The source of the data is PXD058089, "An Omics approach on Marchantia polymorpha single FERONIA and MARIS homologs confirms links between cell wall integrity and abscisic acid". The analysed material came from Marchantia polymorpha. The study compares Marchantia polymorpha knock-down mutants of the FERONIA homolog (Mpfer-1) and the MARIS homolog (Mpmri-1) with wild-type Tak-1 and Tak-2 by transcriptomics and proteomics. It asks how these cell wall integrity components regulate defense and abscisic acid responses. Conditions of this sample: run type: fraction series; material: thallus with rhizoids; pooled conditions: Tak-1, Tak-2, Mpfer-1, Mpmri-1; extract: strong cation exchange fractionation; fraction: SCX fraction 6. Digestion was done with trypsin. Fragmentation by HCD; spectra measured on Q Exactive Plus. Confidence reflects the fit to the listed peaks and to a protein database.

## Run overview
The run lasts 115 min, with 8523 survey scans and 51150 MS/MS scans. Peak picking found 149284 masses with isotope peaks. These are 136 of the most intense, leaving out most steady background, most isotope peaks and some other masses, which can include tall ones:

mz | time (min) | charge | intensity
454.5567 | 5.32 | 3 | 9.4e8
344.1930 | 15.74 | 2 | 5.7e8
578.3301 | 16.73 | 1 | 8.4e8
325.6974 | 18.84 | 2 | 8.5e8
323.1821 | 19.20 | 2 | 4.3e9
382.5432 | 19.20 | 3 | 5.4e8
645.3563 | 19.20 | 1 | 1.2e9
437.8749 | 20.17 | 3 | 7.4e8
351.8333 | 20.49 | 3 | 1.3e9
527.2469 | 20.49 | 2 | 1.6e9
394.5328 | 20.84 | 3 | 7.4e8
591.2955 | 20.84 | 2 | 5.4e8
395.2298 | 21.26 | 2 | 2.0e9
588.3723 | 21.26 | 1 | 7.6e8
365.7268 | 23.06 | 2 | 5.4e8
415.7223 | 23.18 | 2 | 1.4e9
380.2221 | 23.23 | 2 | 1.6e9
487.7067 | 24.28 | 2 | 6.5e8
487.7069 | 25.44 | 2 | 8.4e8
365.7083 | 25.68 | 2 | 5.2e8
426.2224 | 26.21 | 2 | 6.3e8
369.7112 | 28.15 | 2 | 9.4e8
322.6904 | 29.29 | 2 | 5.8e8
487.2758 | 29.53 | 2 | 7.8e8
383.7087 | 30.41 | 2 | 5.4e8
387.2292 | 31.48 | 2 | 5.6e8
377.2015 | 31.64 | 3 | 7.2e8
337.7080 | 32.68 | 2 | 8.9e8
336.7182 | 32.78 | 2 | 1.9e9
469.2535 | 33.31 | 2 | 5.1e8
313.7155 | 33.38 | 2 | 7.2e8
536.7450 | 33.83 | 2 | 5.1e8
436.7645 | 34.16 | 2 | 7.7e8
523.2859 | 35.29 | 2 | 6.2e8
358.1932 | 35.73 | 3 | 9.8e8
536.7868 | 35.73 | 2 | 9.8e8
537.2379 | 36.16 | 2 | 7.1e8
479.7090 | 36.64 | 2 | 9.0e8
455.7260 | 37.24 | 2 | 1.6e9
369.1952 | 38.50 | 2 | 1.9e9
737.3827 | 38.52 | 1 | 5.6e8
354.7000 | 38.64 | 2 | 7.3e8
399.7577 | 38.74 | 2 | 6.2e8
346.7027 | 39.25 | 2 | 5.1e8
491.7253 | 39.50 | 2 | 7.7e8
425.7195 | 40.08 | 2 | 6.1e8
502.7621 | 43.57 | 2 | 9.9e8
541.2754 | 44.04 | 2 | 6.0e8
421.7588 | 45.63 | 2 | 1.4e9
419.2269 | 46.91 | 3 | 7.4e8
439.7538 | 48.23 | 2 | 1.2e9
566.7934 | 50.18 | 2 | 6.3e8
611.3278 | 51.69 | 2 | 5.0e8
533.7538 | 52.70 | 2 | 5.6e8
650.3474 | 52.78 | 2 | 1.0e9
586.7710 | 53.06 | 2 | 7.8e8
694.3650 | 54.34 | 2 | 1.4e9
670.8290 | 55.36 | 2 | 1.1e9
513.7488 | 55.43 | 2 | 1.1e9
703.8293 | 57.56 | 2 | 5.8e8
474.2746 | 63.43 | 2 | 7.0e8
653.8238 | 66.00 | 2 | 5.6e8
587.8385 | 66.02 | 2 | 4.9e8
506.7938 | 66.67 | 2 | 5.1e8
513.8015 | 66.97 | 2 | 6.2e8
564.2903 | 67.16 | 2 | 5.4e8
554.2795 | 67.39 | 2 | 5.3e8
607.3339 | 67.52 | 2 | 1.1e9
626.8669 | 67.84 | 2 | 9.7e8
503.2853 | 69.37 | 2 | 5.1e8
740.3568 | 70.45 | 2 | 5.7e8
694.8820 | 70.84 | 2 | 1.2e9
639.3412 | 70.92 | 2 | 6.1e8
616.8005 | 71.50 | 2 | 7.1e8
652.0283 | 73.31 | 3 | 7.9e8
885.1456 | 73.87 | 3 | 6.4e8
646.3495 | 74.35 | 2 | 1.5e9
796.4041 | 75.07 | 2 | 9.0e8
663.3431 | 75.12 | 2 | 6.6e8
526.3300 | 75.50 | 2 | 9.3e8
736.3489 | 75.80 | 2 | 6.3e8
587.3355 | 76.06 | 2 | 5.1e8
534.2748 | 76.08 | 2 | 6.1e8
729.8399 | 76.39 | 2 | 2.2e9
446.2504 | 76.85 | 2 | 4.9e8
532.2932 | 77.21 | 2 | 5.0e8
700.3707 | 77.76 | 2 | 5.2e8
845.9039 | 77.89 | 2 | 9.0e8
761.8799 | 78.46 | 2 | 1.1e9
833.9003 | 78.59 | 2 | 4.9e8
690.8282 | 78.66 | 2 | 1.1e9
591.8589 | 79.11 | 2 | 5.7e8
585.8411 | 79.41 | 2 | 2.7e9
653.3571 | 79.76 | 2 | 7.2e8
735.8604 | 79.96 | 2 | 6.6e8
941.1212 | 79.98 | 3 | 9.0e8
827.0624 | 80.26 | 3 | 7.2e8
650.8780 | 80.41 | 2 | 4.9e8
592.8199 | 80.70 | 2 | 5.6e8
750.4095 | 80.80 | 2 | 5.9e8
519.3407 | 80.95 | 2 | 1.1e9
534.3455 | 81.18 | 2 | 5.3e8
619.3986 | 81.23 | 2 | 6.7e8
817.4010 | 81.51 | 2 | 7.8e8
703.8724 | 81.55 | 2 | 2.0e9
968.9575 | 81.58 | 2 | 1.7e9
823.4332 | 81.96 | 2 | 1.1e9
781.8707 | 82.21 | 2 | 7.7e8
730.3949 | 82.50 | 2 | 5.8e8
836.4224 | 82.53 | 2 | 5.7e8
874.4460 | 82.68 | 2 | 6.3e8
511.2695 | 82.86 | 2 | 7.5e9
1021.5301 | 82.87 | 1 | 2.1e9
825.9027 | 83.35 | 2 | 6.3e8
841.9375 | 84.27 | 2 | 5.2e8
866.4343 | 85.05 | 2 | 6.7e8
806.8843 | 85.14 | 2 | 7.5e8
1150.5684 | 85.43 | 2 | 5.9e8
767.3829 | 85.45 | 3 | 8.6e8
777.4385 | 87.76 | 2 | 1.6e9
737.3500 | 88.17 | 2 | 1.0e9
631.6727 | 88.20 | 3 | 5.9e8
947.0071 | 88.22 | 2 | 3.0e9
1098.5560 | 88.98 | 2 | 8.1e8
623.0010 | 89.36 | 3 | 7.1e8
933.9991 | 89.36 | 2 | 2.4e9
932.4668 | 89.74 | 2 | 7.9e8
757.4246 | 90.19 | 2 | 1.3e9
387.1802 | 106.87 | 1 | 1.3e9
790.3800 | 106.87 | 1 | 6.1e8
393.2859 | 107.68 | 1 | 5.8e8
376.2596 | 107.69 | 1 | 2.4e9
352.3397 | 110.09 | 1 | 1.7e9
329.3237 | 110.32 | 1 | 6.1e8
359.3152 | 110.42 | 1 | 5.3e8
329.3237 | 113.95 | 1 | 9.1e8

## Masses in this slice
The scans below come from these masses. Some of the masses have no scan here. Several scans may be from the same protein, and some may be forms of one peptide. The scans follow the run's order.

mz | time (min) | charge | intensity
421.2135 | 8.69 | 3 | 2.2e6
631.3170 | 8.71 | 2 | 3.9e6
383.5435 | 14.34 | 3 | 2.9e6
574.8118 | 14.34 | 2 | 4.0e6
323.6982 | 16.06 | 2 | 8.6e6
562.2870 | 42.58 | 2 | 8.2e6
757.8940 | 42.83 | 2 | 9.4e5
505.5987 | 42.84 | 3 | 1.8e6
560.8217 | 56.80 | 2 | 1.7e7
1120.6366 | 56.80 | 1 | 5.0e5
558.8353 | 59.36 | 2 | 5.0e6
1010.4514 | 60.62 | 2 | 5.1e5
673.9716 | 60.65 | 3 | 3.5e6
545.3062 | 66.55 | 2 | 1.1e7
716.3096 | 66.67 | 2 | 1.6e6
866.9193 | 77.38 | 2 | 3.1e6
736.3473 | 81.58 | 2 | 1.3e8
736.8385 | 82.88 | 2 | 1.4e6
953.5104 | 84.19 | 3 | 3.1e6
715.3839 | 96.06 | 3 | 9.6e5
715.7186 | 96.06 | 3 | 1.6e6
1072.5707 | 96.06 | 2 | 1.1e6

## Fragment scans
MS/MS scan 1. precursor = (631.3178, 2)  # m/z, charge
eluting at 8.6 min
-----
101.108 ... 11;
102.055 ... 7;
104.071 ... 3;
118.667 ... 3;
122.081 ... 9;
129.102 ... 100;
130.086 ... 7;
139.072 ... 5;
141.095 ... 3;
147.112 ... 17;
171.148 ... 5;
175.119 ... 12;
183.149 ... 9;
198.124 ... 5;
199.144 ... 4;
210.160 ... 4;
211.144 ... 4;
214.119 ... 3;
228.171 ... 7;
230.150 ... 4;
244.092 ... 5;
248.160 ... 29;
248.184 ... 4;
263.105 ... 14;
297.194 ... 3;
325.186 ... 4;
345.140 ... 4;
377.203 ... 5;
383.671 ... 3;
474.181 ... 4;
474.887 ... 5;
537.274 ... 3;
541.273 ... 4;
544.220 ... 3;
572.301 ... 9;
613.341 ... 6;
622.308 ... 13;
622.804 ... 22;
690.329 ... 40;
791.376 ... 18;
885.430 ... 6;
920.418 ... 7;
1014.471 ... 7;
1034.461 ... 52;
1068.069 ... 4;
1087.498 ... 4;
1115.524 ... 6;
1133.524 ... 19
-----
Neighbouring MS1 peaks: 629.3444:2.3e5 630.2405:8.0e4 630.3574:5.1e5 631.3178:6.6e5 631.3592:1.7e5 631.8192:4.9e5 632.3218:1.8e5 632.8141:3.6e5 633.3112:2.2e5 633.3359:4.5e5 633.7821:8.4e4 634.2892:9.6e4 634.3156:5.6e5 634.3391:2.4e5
Best candidate: KVNETPSEETK (prob. 0.99)
From: Ubiquinone biosynthesis protein (AXG93_4003s1160, A0A176WBJ1)
Explained peaks: 101.108 a1+, 102.055 E immonium, 129.102 y1-H2O+, 130.086 y1-NH3+, 147.112 y1+, 210.160 b2-H2O+, 211.144 b2-NH3+, 214.119 internal VN, 228.171 b2+, 230.150 y2-H2O+, 244.092 internal NE, 248.160 y2+, 325.186 b3-NH3+, 345.140 internal NET, 377.203 y3+, 544.220 internal PSEET, 572.301 b5+, 622.308 precursor-H2O++, 622.804 precursor-NH3++, 690.329 y6+, 791.376 y7+, 885.430 b8+, 920.418 y8+, 1014.471 b9+, 1034.461 y9+, 1115.524 b10+, 1133.524 y10+

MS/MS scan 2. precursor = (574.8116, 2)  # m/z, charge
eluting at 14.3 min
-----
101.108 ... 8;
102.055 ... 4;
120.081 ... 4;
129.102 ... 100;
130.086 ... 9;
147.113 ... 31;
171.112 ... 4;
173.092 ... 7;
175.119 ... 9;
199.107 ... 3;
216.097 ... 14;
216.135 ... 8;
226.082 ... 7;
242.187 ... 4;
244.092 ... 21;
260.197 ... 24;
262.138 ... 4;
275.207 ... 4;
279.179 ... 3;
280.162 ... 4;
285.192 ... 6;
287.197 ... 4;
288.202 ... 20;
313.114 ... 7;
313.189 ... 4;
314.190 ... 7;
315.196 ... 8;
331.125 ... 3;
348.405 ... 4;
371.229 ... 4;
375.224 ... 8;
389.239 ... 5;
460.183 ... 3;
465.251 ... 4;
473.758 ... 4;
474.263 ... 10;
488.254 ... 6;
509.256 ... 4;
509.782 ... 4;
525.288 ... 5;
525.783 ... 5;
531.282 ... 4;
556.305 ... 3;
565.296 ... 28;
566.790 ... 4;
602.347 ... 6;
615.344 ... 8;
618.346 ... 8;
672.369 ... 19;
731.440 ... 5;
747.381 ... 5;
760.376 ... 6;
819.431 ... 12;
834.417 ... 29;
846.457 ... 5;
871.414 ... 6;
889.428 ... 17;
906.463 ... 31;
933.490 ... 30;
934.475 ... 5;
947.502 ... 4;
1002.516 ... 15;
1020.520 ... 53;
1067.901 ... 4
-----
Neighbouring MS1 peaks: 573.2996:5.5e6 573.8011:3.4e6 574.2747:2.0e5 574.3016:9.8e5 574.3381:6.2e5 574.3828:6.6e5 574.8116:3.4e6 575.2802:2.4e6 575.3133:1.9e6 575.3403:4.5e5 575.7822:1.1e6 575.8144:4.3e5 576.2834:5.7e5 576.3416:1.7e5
Best candidate: KSVSETQELK (prob. 0.99)
From: Dynamin-type G domain-containing protein (AXG93_3426s1280, A0A176VES3)
Explained peaks: 101.108 a1+, 102.055 E immonium, 129.102 y1-H2O+, 130.086 y1-NH3+, 147.113 y1+, 199.107 b2-NH3+, 216.135 b2+, 242.187 y2-H2O+, 260.197 y2+, 371.229 y3-H2O+, 389.239 y3+, 531.282 b5+, 618.346 y5+, 747.381 y6+, 760.376 b7+, 834.417 y7+, 871.414 b8-H2O+, 889.428 b8+, 933.490 y8+, 1002.516 b9+, 1020.520 y9+
Probably co-isolated: NESFGPGGEKK (2+, m/z 575.28): 244.092 b2+, 275.207 y2+, 331.125 b3+, 615.344 y6+, 672.369 y7+, 819.431 y8+, 906.463 y9+

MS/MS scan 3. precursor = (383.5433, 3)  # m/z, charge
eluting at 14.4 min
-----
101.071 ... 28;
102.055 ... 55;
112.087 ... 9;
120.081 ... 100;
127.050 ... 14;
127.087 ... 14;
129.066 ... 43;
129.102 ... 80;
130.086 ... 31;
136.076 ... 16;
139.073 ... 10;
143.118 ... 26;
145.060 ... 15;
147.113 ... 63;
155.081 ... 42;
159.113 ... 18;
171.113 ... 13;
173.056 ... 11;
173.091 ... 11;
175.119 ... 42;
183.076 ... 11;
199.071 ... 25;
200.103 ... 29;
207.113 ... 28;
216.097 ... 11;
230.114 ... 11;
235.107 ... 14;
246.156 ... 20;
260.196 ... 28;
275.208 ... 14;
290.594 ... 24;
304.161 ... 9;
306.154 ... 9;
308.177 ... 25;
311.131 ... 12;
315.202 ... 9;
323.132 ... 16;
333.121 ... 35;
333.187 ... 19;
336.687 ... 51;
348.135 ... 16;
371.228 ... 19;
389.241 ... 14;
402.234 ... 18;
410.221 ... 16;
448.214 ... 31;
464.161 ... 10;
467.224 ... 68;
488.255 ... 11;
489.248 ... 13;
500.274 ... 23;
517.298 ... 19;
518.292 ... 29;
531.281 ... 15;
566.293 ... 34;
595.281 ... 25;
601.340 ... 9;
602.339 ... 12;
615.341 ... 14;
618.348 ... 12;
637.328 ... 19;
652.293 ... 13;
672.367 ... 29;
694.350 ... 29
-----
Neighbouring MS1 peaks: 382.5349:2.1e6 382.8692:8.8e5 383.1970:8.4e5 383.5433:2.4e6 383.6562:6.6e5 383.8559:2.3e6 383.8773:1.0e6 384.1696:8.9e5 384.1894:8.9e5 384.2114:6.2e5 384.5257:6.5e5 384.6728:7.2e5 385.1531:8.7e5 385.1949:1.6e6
Same neutral mass as scan 2, at another charge and at about the same time. Shared peaks include that scan's b5+, y1+, y2+, y3+ and y5+.
Best candidate: KSVSETQELK (prob. 0.99)
From: Dynamin-type G domain-containing protein (AXG93_3426s1280, A0A176VES3)
Explained peaks: 101.071 Q immonium, 102.055 E immonium, 129.102 y1-H2O+, 130.086 y1-NH3+, 147.113 y1+, 260.196 y2+, 315.202 b3+, 371.228 y3-H2O+, 389.241 y3+, 402.234 b4+, 500.274 y4-NH3+, 517.298 y4+, 531.281 b5+, 618.348 y5+
Probably co-isolated: AGAVYER (2+, m/z 383.20): 129.066 b2+, 175.119 y1+, 200.103 b3+, 304.161 y2+, 467.224 y3+, 566.293 y4+, 637.328 y5+, 694.350 y6+

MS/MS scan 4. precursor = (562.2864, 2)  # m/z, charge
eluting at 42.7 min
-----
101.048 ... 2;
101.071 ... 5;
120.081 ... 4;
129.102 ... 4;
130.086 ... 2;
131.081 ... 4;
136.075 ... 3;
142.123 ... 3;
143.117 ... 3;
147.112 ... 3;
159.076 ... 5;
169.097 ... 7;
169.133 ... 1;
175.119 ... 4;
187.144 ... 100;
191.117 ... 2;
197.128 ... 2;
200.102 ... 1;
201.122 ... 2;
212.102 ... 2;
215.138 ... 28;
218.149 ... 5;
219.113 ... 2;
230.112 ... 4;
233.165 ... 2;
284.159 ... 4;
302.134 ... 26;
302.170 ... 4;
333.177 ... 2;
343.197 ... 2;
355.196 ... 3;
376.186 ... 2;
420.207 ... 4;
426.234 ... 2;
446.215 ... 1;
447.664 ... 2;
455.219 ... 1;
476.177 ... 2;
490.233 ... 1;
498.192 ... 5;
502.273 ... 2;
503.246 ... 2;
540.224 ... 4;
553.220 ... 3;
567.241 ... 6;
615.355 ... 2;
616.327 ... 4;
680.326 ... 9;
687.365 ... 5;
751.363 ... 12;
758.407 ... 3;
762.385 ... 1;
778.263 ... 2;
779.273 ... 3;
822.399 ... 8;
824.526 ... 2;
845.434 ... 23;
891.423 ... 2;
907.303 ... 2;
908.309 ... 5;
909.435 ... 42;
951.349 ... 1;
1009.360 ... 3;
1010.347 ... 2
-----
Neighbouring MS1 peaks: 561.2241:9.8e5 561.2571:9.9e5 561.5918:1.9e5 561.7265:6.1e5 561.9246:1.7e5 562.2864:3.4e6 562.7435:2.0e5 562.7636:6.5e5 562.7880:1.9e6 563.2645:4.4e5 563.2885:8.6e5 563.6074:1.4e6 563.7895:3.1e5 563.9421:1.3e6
Best candidate: TLSAALM(ox)SDAK (prob. 0.99)
From: Dynamin-type G domain-containing protein (AXG93_3426s1280, A0A176VES3)
Explained peaks: 129.102 y1-H2O+, 130.086 y1-NH3+, 131.081 internal SA-CO, 147.112 y1+, 159.076 internal SA, 187.144 a2+, 197.128 b2-H2O+, 201.122 y2-NH3+, 212.102 internal SAA-H2O, 215.138 b2+, 218.149 y2+, 230.112 internal SAA, 284.159 b3-H2O+, 302.170 b3+, 333.177 y3+, 343.197 internal LSAA, 355.196 b4-H2O+, 376.186 y7++, 420.207 y4+, 426.234 b5-H2O+, 446.215 y9-H2O++, 455.219 y9++, 503.246 y10-NH3++, 567.241 y5+, 616.327 y6-CH4SO+, 680.326 y6+, 687.365 y7-CH4SO+, 751.363 y7+, 758.407 y8-CH4SO+, 822.399 y8+, 845.434 y9-CH4SO+, 891.423 y9-H2O+, 909.435 y9+

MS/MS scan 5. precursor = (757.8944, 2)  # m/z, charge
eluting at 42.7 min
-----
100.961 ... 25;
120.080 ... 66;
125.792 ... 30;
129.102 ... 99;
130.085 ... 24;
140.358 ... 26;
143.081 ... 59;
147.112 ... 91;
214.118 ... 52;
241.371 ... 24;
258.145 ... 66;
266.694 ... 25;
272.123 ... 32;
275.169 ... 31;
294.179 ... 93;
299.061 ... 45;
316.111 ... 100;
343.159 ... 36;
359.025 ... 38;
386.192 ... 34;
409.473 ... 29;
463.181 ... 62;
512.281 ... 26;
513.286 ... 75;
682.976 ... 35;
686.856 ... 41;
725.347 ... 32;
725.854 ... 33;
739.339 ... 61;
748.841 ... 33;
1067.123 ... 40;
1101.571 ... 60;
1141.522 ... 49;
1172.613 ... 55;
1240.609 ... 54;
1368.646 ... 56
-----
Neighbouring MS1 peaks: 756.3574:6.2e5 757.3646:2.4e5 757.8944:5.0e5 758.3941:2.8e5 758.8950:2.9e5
Best candidate: AAAEAAEIREEVQK (prob. 0.90)
From: Ubiquinone biosynthesis protein (AXG93_4003s1160, A0A176WBJ1)
Explained peaks: 129.102 y1-H2O+, 130.085 y1-NH3+, 143.081 b2+, 147.112 y1+, 214.118 b3+, 258.145 y2-NH3+, 272.123 internal AAE, 275.169 y2+, 343.159 b4+, 686.856 y12++, 1101.571 y9+, 1172.613 y10+, 1240.609 b12+

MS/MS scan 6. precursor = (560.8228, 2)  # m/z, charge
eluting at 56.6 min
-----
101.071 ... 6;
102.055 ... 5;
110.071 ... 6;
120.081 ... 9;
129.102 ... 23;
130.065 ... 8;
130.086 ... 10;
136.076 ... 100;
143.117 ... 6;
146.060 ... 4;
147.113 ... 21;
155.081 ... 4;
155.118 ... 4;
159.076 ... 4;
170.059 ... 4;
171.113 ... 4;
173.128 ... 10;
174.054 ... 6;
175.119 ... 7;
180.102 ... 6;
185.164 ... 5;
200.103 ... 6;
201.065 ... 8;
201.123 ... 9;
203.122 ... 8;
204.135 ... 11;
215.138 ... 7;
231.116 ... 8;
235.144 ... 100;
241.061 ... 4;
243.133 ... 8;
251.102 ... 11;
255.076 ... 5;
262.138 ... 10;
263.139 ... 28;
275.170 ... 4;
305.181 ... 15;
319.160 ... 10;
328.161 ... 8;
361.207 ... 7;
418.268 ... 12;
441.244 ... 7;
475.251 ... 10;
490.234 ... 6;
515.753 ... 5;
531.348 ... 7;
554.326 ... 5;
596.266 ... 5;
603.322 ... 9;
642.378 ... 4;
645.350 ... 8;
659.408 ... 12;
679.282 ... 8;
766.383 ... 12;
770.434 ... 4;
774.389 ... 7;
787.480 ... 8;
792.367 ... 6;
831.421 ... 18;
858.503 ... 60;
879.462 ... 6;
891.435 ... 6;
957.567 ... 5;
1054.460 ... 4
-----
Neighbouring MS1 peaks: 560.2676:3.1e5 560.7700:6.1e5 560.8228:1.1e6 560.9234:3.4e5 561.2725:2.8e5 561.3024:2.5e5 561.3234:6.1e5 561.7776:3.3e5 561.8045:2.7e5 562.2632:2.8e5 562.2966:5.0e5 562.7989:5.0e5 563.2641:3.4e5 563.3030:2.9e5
Best candidate: YVAQQILTGK (prob. 0.99)
From: GDSL esterase/lipase (Mp_7g02160, A0AAF6BVA9)
Explained peaks: 101.071 Q immonium, 129.102 y1-H2O+, 130.086 y1-NH3+, 136.076 Y immonium, 143.117 internal VA-CO, 147.113 y1+, 159.076 internal TG, 171.113 internal VA, 200.103 internal AQ, 204.135 y2+, 215.138 internal LT, 235.144 a2+, 263.139 b2+, 305.181 y3+, 328.161 internal AQQ, 418.268 y4+, 441.244 internal AQQI, 531.348 y5+, 642.378 y6-NH3+, 659.408 y6+, 770.434 y7-NH3+, 858.503 y8+, 957.567 y9+

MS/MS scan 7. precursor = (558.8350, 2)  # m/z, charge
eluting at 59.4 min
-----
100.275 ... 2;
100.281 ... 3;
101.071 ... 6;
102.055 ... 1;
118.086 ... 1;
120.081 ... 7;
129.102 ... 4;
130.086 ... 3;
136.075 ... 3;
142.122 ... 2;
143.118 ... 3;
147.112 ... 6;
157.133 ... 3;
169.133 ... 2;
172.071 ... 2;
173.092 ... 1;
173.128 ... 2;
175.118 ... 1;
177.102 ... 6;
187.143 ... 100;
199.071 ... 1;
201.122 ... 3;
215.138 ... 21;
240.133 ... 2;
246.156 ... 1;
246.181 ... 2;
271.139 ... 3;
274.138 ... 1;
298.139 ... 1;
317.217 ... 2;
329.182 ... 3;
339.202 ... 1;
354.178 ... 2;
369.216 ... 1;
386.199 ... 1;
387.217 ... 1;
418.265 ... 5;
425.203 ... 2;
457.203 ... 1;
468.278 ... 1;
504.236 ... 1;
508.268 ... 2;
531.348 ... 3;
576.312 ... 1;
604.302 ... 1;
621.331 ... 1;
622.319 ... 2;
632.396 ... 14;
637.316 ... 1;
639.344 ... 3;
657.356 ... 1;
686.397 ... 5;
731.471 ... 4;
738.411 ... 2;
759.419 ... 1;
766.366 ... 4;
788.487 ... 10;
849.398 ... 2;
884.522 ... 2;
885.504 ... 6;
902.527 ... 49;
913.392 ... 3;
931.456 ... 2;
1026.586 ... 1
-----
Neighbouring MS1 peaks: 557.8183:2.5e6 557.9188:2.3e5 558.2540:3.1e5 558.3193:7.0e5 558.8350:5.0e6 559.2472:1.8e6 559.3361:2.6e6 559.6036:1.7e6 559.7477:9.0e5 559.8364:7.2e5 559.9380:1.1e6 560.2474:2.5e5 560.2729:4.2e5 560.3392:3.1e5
Best candidate: TINGVTLTAVK (prob. 0.99)
From: GDSL esterase/lipase (Mp_7g02160, A0AAF6BVA9)
Explained peaks: 129.102 y1-H2O+, 130.086 y1-NH3+, 147.112 y1+, 172.071 internal NG, 173.092 internal TA, 173.128 internal VT-CO, 187.143 a2+, 201.122 internal VT, 215.138 b2+, 246.181 y2+, 271.139 internal NGV, 317.217 y3+, 329.182 b3+, 386.199 b4+, 418.265 y4+, 531.348 y5+, 632.396 y6+, 731.471 y7+, 788.487 y8+, 884.522 y9-H2O+, 885.504 y9-NH3+, 902.527 y9+

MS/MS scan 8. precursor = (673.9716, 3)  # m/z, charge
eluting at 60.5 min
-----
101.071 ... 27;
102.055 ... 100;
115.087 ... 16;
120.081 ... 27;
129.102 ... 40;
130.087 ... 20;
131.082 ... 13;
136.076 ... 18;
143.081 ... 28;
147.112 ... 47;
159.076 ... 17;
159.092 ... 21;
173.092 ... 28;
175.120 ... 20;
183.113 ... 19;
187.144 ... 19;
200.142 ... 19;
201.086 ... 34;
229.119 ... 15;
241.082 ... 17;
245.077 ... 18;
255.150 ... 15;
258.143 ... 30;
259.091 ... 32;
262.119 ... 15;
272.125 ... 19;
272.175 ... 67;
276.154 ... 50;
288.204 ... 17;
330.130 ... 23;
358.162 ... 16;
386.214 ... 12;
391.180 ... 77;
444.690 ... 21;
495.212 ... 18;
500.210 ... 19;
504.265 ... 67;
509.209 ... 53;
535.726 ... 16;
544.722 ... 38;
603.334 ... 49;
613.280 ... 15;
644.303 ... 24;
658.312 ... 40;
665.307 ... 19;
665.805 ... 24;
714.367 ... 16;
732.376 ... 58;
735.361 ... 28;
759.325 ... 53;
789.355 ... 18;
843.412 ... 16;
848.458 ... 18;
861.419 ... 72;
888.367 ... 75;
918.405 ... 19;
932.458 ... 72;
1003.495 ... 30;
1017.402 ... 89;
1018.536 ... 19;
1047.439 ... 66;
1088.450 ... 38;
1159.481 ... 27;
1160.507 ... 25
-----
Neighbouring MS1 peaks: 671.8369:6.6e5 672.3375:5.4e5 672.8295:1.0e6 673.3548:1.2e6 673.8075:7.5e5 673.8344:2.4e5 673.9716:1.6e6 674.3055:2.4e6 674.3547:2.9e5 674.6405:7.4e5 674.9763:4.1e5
Best candidate: ASAREEDEEAAEEVIDEK (prob. 0.99)
From: Ubiquinone biosynthesis protein (AXG93_4003s1160, A0A176WBJ1)
Explained peaks: 102.055 E immonium, 115.087 internal AA-CO, 129.102 y1-H2O+, 130.087 y1-NH3+, 131.082 a2+, 143.081 internal AA, 147.112 y1+, 159.076 b2+, 173.092 internal EA-CO, 201.086 internal EA, 229.119 internal EV, 241.082 internal EE-H2O, 245.077 internal ED, 258.143 y2-H2O+, 259.091 internal EE, 272.125 internal EAA, 276.154 y2+, 330.130 internal EEA, 358.162 internal EEV, 386.214 b4+, 391.180 y3+, 444.690 b8++, 500.210 b9-H2O++, 504.265 y4+, 509.209 b9++, 535.726 b10-H2O++, 544.722 b10++, 603.334 y5+, 644.303 b6+, 714.367 y6-H2O+, 732.376 y6+, 759.325 b7+, 843.412 y7-H2O+, 861.419 y7+, 888.367 b8+, 932.458 y8+, 1003.495 y9+, 1017.402 b9+, 1088.450 b10+, 1159.481 b11+

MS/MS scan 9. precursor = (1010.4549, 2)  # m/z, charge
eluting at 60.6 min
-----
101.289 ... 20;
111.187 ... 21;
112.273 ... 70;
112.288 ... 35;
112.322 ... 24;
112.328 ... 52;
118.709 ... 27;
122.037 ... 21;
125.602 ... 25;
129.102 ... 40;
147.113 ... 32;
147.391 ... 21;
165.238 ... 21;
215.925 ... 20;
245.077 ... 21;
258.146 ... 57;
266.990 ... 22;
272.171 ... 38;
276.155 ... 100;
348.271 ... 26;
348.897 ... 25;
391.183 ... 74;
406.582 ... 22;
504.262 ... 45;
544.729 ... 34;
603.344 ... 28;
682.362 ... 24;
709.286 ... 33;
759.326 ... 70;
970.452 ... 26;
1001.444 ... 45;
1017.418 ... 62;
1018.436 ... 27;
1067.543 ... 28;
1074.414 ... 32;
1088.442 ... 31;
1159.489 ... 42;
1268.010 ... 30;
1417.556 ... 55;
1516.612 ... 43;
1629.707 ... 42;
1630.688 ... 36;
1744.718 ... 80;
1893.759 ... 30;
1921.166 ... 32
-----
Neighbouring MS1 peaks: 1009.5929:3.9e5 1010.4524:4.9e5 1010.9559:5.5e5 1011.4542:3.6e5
Same neutral mass as scan 8, at another charge and at about the same time. Recurring here: that scan's b10+, b10++, b11+, y1+, y2+, y3+, y4+ and y5+.
Best candidate: ASAREEDEEAAEEVIDEK (prob. 0.99)
From: Ubiquinone biosynthesis protein (AXG93_4003s1160, A0A176WBJ1)
Explained peaks: 129.102 y1-H2O+, 147.113 y1+, 245.077 internal ED, 258.146 y2-H2O+, 276.155 y2+, 391.183 y3+, 504.262 y4+, 544.729 b10++, 603.344 y5+, 709.286 b13++, 759.326 b7+, 1001.444 precursor-H2O++, 1017.418 b9+, 1088.442 b10+, 1159.489 b11+, 1417.556 b13+, 1516.612 b14+, 1629.707 b15+, 1744.718 b16+

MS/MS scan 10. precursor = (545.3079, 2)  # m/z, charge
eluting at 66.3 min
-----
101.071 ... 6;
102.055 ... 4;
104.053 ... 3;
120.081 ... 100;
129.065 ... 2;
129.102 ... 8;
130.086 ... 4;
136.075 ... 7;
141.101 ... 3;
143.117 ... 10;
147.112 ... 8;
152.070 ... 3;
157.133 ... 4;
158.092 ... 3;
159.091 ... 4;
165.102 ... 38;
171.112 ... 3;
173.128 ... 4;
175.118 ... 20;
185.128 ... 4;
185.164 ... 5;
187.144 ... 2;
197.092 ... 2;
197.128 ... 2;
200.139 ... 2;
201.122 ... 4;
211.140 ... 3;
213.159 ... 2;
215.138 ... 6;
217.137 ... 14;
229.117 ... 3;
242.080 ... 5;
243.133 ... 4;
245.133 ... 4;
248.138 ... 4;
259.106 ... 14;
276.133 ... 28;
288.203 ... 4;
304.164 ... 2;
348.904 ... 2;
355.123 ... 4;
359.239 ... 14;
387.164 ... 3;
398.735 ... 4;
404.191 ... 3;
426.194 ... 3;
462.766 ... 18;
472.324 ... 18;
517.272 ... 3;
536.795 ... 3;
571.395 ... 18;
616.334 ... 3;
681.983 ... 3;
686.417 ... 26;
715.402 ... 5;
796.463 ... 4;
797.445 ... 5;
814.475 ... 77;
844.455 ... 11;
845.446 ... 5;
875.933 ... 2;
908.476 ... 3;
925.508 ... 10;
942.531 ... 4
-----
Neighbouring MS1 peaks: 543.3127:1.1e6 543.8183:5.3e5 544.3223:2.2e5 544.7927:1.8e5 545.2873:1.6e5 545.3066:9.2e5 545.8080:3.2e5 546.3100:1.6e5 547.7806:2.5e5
Best candidate: FQQDVIALR (prob. 0.99)
From: GDSL esterase/lipase (Mp_7g02160, A0AAF6BVA9)
Explained peaks: 101.071 Q immonium, 120.081 F immonium, 157.133 internal IA-CO, 158.092 y1-NH3+, 175.118 y1+, 185.128 internal IA, 185.164 internal VI-CO, 213.159 internal VI, 248.138 a2+, 259.106 b2-NH3+, 276.133 b2+, 288.203 y2+, 359.239 y3+, 387.164 b3-NH3+, 398.735 y7-H2O++, 404.191 b3+, 462.766 y8-H2O++, 472.324 y4+, 536.795 precursor-NH3++, 571.395 y5+, 686.417 y6+, 796.463 y7-H2O+, 797.445 y7-NH3+, 814.475 y7+, 925.508 y8-NH3+, 942.531 y8+

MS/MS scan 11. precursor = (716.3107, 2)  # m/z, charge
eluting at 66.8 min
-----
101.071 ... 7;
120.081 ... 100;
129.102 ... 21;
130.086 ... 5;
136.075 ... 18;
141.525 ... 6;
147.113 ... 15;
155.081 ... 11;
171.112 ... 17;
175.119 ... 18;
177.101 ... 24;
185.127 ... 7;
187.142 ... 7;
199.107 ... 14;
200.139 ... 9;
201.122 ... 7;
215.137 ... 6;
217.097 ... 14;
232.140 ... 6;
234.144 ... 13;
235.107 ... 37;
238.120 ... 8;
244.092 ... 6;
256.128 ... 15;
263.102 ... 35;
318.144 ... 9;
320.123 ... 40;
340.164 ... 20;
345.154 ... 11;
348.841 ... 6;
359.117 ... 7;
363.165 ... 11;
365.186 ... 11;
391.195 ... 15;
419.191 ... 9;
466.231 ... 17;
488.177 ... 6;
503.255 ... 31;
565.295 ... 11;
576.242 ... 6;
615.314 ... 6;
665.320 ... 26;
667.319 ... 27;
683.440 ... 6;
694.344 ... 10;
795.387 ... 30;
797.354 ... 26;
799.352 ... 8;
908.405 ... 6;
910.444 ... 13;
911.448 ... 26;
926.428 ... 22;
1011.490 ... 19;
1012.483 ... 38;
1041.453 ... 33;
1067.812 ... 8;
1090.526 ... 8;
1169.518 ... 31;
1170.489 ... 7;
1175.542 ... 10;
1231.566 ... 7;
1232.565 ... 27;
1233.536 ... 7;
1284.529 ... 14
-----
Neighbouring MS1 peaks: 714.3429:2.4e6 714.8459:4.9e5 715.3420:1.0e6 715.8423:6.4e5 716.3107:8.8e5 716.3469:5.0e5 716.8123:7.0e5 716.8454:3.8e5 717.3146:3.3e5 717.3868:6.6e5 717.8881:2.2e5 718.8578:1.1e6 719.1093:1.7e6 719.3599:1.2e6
Best candidate: FDGADMTEVTMSK (prob. 0.99)
From: Dynamin-type G domain-containing protein (AXG93_3426s1280, A0A176VES3)
Explained peaks: 120.081 F immonium, 129.102 y1-H2O+, 130.086 y1-NH3+, 147.113 y1+, 201.122 internal VT, 234.144 y2+, 235.107 a2+, 244.092 internal DGA, 263.102 b2+, 320.123 b3+, 359.117 internal DGAD, 365.186 y3+, 466.231 y4+, 488.177 b5-H2O+, 565.295 y5+, 694.344 y6+, 795.387 y7+, 908.405 y8-H2O+, 926.428 y8+, 1041.453 y9+, 1169.518 y11+, 1284.529 y12+
Probably co-isolated: TPGYTLMYPSSGR (2+, m/z 715.34): 175.119 y1+, 199.107 b2+, 232.140 y2+, 256.128 b3+, 419.191 b4+, 503.255 y5+, 797.354 y7+, 910.444 y8+, 1011.490 y9+, 1231.566 y11+

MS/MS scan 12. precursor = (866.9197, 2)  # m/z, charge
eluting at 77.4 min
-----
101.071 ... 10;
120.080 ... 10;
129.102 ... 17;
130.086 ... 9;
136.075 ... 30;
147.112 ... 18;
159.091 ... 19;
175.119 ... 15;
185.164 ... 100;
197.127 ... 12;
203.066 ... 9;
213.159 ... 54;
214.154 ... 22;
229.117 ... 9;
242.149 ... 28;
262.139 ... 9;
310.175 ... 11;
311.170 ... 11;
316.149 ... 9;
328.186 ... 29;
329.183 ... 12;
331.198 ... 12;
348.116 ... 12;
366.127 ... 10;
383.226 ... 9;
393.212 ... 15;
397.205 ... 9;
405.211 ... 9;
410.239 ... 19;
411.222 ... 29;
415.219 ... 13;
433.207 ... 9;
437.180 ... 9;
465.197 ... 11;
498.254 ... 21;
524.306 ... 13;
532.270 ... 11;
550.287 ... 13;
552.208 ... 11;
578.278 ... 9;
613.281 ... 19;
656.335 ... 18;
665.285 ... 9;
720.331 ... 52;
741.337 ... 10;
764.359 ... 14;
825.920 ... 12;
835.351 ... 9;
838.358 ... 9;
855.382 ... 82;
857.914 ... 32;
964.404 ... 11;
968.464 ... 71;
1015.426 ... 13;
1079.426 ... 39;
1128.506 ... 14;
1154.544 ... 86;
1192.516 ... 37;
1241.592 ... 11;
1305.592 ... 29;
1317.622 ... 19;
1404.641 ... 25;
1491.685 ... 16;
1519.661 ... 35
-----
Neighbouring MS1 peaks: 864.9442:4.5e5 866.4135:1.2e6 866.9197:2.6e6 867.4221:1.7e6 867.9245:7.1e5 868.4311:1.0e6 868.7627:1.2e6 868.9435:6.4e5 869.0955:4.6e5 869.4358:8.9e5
Best candidate: QLSVLLDEDPATM(ox)ER (prob. 0.90)
From: Dynamin-type G domain-containing protein (AXG93_3426s1280, A0A176VES3)
Explained peaks: 101.071 a1+, 175.119 y1+, 214.154 a2+, 242.149 b2+, 311.170 b3-H2O+, 329.183 b3+, 410.239 b4-H2O+, 411.222 b4-NH3+, 524.306 b5-NH3+, 656.335 y6-CH4SO+, 720.331 y6+, 835.351 y7+, 857.914 precursor-H2O++, 964.404 y8+, 1015.426 y9-CH4SO+, 1079.426 y9+, 1128.506 y10-CH4SO+, 1192.516 y10+, 1241.592 y11-CH4SO+, 1305.592 y11+, 1404.641 y12+, 1491.685 y13+

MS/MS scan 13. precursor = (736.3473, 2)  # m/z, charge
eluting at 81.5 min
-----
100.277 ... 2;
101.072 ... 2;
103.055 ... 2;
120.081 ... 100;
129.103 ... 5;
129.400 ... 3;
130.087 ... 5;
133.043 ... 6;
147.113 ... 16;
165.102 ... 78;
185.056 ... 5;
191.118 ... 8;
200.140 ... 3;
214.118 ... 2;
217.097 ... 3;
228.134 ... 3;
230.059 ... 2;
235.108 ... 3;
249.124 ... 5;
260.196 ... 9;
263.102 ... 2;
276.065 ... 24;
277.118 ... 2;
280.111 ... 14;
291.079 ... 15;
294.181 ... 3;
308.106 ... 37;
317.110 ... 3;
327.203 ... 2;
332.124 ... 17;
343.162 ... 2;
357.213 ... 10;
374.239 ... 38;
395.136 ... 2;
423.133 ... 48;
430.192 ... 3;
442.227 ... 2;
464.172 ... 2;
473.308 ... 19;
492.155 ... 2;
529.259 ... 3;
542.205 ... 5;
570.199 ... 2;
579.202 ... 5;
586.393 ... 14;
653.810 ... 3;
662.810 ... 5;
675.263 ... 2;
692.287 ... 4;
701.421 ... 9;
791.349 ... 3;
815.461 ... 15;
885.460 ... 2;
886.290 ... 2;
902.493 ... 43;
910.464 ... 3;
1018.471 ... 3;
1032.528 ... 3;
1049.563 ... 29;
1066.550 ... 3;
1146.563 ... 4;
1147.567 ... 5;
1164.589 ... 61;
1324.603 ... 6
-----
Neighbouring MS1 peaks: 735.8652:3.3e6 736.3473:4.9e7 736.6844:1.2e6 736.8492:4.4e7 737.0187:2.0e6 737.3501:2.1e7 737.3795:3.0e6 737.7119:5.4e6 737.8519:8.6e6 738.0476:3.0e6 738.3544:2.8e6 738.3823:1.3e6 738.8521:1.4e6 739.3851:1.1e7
Best candidate: FC(cam)DFSNDLVNLK (prob. 0.99)
From: Dynamin-type G domain-containing protein (AXG93_3426s1280, A0A176VES3)
Explained peaks: 120.081 F immonium, 129.103 y1-H2O+, 130.087 y1-NH3+, 133.043 C(cam) immonium, 147.113 y1+, 200.140 internal NL-CO, 214.118 internal VN, 217.097 internal FS-H2O, 228.134 internal NL, 235.108 internal FS, 260.196 y2+, 263.102 internal DF, 276.065 internal C(cam)D, 280.111 a2+, 308.106 b2+, 317.110 internal SND, 327.203 internal LVN, 343.162 internal NDL, 357.213 y3-NH3+, 374.239 y3+, 395.136 a3+, 423.133 b3+, 430.192 internal SNDL, 442.227 internal NDLV, 473.308 y4+, 542.205 a4+, 570.199 b4+, 586.393 y5+, 653.810 y11-H2O++, 662.810 y11++, 701.421 y6+, 815.461 y7+, 885.460 y8-NH3+, 902.493 y8+, 1032.528 y9-NH3+, 1049.563 y9+, 1147.567 y10-NH3+, 1164.589 y10+

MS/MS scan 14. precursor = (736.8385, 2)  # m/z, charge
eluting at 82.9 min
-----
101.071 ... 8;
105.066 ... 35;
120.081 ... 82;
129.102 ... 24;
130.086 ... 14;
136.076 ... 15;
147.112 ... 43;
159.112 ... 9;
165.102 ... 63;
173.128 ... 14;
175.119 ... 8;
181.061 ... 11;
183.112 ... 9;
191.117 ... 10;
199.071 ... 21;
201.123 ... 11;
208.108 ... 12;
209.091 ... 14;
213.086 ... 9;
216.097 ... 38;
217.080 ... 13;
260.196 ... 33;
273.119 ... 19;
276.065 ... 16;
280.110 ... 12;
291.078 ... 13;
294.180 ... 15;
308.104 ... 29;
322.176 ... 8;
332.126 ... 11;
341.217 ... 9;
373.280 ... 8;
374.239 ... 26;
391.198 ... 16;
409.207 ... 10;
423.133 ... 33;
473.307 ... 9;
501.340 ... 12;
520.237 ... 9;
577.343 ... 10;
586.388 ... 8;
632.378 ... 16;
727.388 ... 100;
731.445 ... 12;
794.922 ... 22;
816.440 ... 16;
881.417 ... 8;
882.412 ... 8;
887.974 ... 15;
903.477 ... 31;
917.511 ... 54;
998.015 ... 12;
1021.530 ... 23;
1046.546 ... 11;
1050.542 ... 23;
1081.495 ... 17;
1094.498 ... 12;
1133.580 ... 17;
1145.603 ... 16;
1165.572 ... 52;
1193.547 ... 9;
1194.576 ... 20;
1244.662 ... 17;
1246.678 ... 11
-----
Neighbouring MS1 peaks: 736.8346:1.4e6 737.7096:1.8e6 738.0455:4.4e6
Relative to scan 13, the neutral mass is about 0.98 Da heavier. Recurring here: scan 13's b2+, b3+, y1+, y2+, y3+, y4+ and y5+. Shifted by that mass: scan 13's y7+ to 816.440, y8+ to 903.477, y9+ to 1050.542, y10+ to 1165.572.
Best candidate: FC(cam)DFSN(deam)DLVNLK (prob. 0.95)
From: Dynamin-type G domain-containing protein (AXG93_3426s1280, A0A176VES3)
Explained peaks: 120.081 F immonium, 129.102 y1-H2O+, 130.086 y1-NH3+, 147.112 y1+, 260.196 y2+, 280.110 a2+, 308.104 b2+, 374.239 y3+, 423.133 b3+, 473.307 y4+, 586.388 y5+, 816.440 y7+, 903.477 y8+, 1050.542 y9+, 1165.572 y10+

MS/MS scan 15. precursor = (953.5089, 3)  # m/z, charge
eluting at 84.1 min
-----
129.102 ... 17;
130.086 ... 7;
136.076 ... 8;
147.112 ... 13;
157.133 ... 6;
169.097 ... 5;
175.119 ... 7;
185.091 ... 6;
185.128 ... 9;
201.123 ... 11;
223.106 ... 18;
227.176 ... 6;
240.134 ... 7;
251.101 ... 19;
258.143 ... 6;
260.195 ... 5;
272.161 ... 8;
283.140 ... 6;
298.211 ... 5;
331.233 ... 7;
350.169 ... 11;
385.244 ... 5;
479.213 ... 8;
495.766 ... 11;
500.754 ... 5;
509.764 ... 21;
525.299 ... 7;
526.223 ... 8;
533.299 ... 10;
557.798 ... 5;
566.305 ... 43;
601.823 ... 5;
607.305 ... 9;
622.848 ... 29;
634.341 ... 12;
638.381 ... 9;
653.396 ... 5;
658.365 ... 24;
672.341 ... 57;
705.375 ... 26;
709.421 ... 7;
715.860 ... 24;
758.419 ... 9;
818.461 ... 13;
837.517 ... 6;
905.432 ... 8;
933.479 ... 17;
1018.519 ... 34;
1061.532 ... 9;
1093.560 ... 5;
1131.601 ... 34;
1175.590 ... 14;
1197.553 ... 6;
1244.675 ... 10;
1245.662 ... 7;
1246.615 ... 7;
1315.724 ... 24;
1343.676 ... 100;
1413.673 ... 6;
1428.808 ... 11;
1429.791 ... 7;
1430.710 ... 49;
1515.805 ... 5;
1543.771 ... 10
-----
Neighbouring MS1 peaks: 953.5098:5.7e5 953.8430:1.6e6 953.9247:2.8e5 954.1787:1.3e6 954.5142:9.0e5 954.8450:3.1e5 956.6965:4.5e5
Best candidate: SYVEKPNSIILAISPANQDIATSDAIK (prob. 0.99)
From: Dynamin-type G domain-containing protein (AXG93_3426s1280, A0A176VES3)
Explained peaks: 129.102 y1-H2O+, 130.086 y1-NH3+, 136.076 Y immonium, 147.112 y1+, 157.133 internal LA-CO, 169.097 internal PA, 185.091 internal SP, 185.128 internal LA, 201.123 internal SI, 223.106 a2+, 227.176 internal II, 251.101 b2+, 258.143 y5-H2O++, 260.195 y2+, 272.161 internal AIS, 283.140 internal PAN, 298.211 internal ILA, 331.233 y3+, 350.169 b3+, 385.244 internal LAIS, 479.213 b4+, 500.754 b9-H2O++, 509.764 b9++, 525.299 internal PNSII, 526.223 internal PANQD, 533.299 y5+, 557.798 b10-NH3++, 566.305 b10++, 607.305 b5+, 622.848 b11++, 634.341 y6+, 638.381 internal PNSIIL, 658.365 b12++, 672.341 y13++, 705.375 y7+, 715.860 y14++, 758.419 b14++, 818.461 y8+, 905.432 b8+, 933.479 y9+, 1018.519 b9+, 1061.532 y10+, 1131.601 b10+, 1175.590 y11+, 1244.675 b11+, 1246.615 y12+, 1315.724 b12+, 1343.676 y13+, 1413.673 y14-NH3+, 1428.808 b13+, 1430.710 y14+, 1543.771 y15+

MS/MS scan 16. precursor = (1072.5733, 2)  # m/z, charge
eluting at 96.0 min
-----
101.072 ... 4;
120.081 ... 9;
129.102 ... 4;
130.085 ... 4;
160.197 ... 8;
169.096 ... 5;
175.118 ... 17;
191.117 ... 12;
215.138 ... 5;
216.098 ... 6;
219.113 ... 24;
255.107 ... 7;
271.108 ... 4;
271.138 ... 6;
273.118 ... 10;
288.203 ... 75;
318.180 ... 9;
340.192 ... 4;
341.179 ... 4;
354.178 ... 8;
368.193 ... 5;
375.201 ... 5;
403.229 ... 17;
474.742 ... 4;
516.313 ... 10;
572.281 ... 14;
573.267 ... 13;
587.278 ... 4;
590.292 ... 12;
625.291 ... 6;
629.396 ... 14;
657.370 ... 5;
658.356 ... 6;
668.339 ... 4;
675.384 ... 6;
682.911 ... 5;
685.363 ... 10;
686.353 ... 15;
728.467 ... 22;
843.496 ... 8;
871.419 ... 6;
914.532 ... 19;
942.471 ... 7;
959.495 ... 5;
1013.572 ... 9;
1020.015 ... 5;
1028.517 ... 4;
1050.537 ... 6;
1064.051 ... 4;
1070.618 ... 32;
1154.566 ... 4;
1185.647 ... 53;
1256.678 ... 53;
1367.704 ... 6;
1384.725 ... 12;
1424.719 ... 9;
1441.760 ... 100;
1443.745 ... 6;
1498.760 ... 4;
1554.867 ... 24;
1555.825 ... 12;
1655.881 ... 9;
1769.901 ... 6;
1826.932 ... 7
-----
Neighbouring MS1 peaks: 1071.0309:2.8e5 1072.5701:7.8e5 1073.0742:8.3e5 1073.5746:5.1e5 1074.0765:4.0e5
Best candidate: AFVGNTIGQAN(deam)GVADVLLDLR (prob. 0.99)
From: Dynamin-type G domain-containing protein (AXG93_3426s1280, A0A176VES3)
Explained peaks: 101.072 Q immonium, 120.081 F immonium, 175.118 y1+, 191.117 a2+, 215.138 internal TI, 216.098 internal NT, 219.113 b2+, 255.107 internal GNT-H2O, 271.138 internal VGN, 273.118 internal GNT, 288.203 y2+, 318.180 b3+, 375.201 b4+, 403.229 y3+, 516.313 y4+, 572.281 b6-H2O+, 573.267 b6-NH3+, 590.292 b6+, 629.396 y5+, 685.363 b7-H2O+, 686.353 b7-NH3+, 728.467 y6+, 843.496 y7+, 914.532 y8+, 942.471 b10-NH3+, 959.495 b10+, 1064.051 precursor-NH3++, 1070.618 y10+, 1185.647 y11+, 1256.678 y12+, 1367.704 y13-NH3+, 1441.760 y14+, 1655.881 y16+

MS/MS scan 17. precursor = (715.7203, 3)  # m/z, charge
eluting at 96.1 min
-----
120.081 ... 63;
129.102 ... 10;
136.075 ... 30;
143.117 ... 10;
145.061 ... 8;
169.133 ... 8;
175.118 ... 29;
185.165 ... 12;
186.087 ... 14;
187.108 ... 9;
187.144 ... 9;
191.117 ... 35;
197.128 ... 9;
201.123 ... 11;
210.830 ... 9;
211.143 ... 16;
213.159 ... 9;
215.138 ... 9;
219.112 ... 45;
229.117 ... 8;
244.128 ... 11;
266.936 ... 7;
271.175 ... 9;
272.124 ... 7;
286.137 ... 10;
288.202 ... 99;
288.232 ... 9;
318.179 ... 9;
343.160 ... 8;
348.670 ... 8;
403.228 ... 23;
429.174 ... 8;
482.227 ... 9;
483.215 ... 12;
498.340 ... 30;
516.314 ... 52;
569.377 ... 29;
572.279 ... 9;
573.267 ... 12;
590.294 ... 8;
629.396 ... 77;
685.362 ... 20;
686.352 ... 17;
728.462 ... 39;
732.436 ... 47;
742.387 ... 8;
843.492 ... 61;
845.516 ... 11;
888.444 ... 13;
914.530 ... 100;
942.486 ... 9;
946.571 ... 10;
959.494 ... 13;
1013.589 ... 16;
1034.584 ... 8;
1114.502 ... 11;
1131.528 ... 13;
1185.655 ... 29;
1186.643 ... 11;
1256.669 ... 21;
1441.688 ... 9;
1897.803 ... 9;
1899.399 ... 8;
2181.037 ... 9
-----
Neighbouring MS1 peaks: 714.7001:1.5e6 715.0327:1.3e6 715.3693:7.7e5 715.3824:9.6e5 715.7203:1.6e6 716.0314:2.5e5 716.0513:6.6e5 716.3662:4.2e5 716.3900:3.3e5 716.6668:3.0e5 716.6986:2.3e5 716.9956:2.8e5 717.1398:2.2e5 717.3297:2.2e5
Best candidate: AFVGNTIGQAN(deam)GVADVLLDLR via the M+1 peak (prob. 0.90)
From: Dynamin-type G domain-containing protein (AXG93_3426s1280, A0A176VES3)
Explained peaks: 120.081 F immonium, 175.118 y1+, 185.165 internal VL-CO, 186.087 internal GQ, 187.144 internal TI-CO, 191.117 a2+, 197.128 internal TI-H2O, 201.123 internal LD-CO, 213.159 internal VL, 215.138 internal TI, 219.112 b2+, 229.117 internal LD, 271.175 y2-NH3+, 272.124 internal N(deam)GV, 286.137 internal VAD, 288.202 y2+, 318.179 b3+, 343.160 internal AN(deam)GV, 403.228 y3+, 516.314 y4+, 572.279 b6-H2O+, 573.267 b6-NH3+, 590.294 b6+, 629.396 y5+, 685.362 b7-H2O+, 686.352 b7-NH3+, 728.462 y6+, 742.387 b8-H2O+, 843.492 y7+, 888.444 b9+, 914.530 y8+, 959.494 b10+, 1013.589 y9+, 1114.502 b12-NH3+, 1131.528 b12+, 1185.655 y11+, 1256.669 y12+

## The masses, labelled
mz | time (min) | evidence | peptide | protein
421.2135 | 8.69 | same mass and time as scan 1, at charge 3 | KVNETPSEETK | Ubiquinone biosynthesis protein (A0A176WBJ1)
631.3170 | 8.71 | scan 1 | KVNETPSEETK | Ubiquinone biosynthesis protein (A0A176WBJ1)
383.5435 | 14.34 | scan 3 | KSVSETQELK | Dynamin-type G domain-containing protein (A0A176VES3)
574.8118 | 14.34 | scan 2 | KSVSETQELK | Dynamin-type G domain-containing protein (A0A176VES3)
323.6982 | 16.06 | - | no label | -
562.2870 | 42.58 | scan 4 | TLSAALM(ox)SDAK | Dynamin-type G domain-containing protein (A0A176VES3)
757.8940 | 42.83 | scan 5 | AAAEAAEIREEVQK | Ubiquinone biosynthesis protein (A0A176WBJ1)
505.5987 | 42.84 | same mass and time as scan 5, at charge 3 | AAAEAAEIREEVQK | Ubiquinone biosynthesis protein (A0A176WBJ1)
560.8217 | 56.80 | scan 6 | YVAQQILTGK | GDSL esterase/lipase (A0AAF6BVA9)
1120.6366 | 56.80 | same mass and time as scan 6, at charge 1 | YVAQQILTGK | GDSL esterase/lipase (A0AAF6BVA9)
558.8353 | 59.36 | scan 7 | TINGVTLTAVK | GDSL esterase/lipase (A0AAF6BVA9)
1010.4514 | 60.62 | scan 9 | ASAREEDEEAAEEVIDEK | Ubiquinone biosynthesis protein (A0A176WBJ1)
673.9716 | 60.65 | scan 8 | ASAREEDEEAAEEVIDEK | Ubiquinone biosynthesis protein (A0A176WBJ1)
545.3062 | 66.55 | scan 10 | FQQDVIALR | GDSL esterase/lipase (A0AAF6BVA9)
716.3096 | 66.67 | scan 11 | FDGADMTEVTMSK | Dynamin-type G domain-containing protein (A0A176VES3)
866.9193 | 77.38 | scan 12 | QLSVLLDEDPATM(ox)ER | Dynamin-type G domain-containing protein (A0A176VES3)
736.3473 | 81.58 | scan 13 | FC(cam)DFSNDLVNLK | Dynamin-type G domain-containing protein (A0A176VES3)
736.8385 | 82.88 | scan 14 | FC(cam)DFSN(deam)DLVNLK | Dynamin-type G domain-containing protein (A0A176VES3)
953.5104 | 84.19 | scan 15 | SYVEKPNSIILAISPANQDIATSDAIK | Dynamin-type G domain-containing protein (A0A176VES3)
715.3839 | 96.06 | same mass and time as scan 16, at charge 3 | AFVGNTIGQAN(deam)GVADVLLDLR | Dynamin-type G domain-containing protein (A0A176VES3)
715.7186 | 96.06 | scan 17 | AFVGNTIGQAN(deam)GVADVLLDLR via the M+1 peak | Dynamin-type G domain-containing protein (A0A176VES3)
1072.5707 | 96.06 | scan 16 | AFVGNTIGQAN(deam)GVADVLLDLR | Dynamin-type G domain-containing protein (A0A176VES3)

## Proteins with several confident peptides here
- Scans 1, 5, 8 and 9: 3 peptides of Ubiquinone biosynthesis protein (AXG93_4003s1160, A0A176WBJ1). These scans cover residues 94-107, 120-130 and 154-171 of its 386 residues.
- Scans 2, 3, 4, 11, 12, 13, 14, 15, 16 and 17: 7 peptides of Dynamin-type G domain-containing protein (AXG93_3426s1280, A0A176VES3). These scans cover residues 167-193, 438-447, 570-584, 847-879 and 882-905 of its 1064 residues.
- Scans 6, 7 and 10: 3 peptides of GDSL esterase/lipase (Mp_7g02160, A0AAF6BVA9). These scans cover residues 132-140, 321-331 and 353-362 of its 381 residues.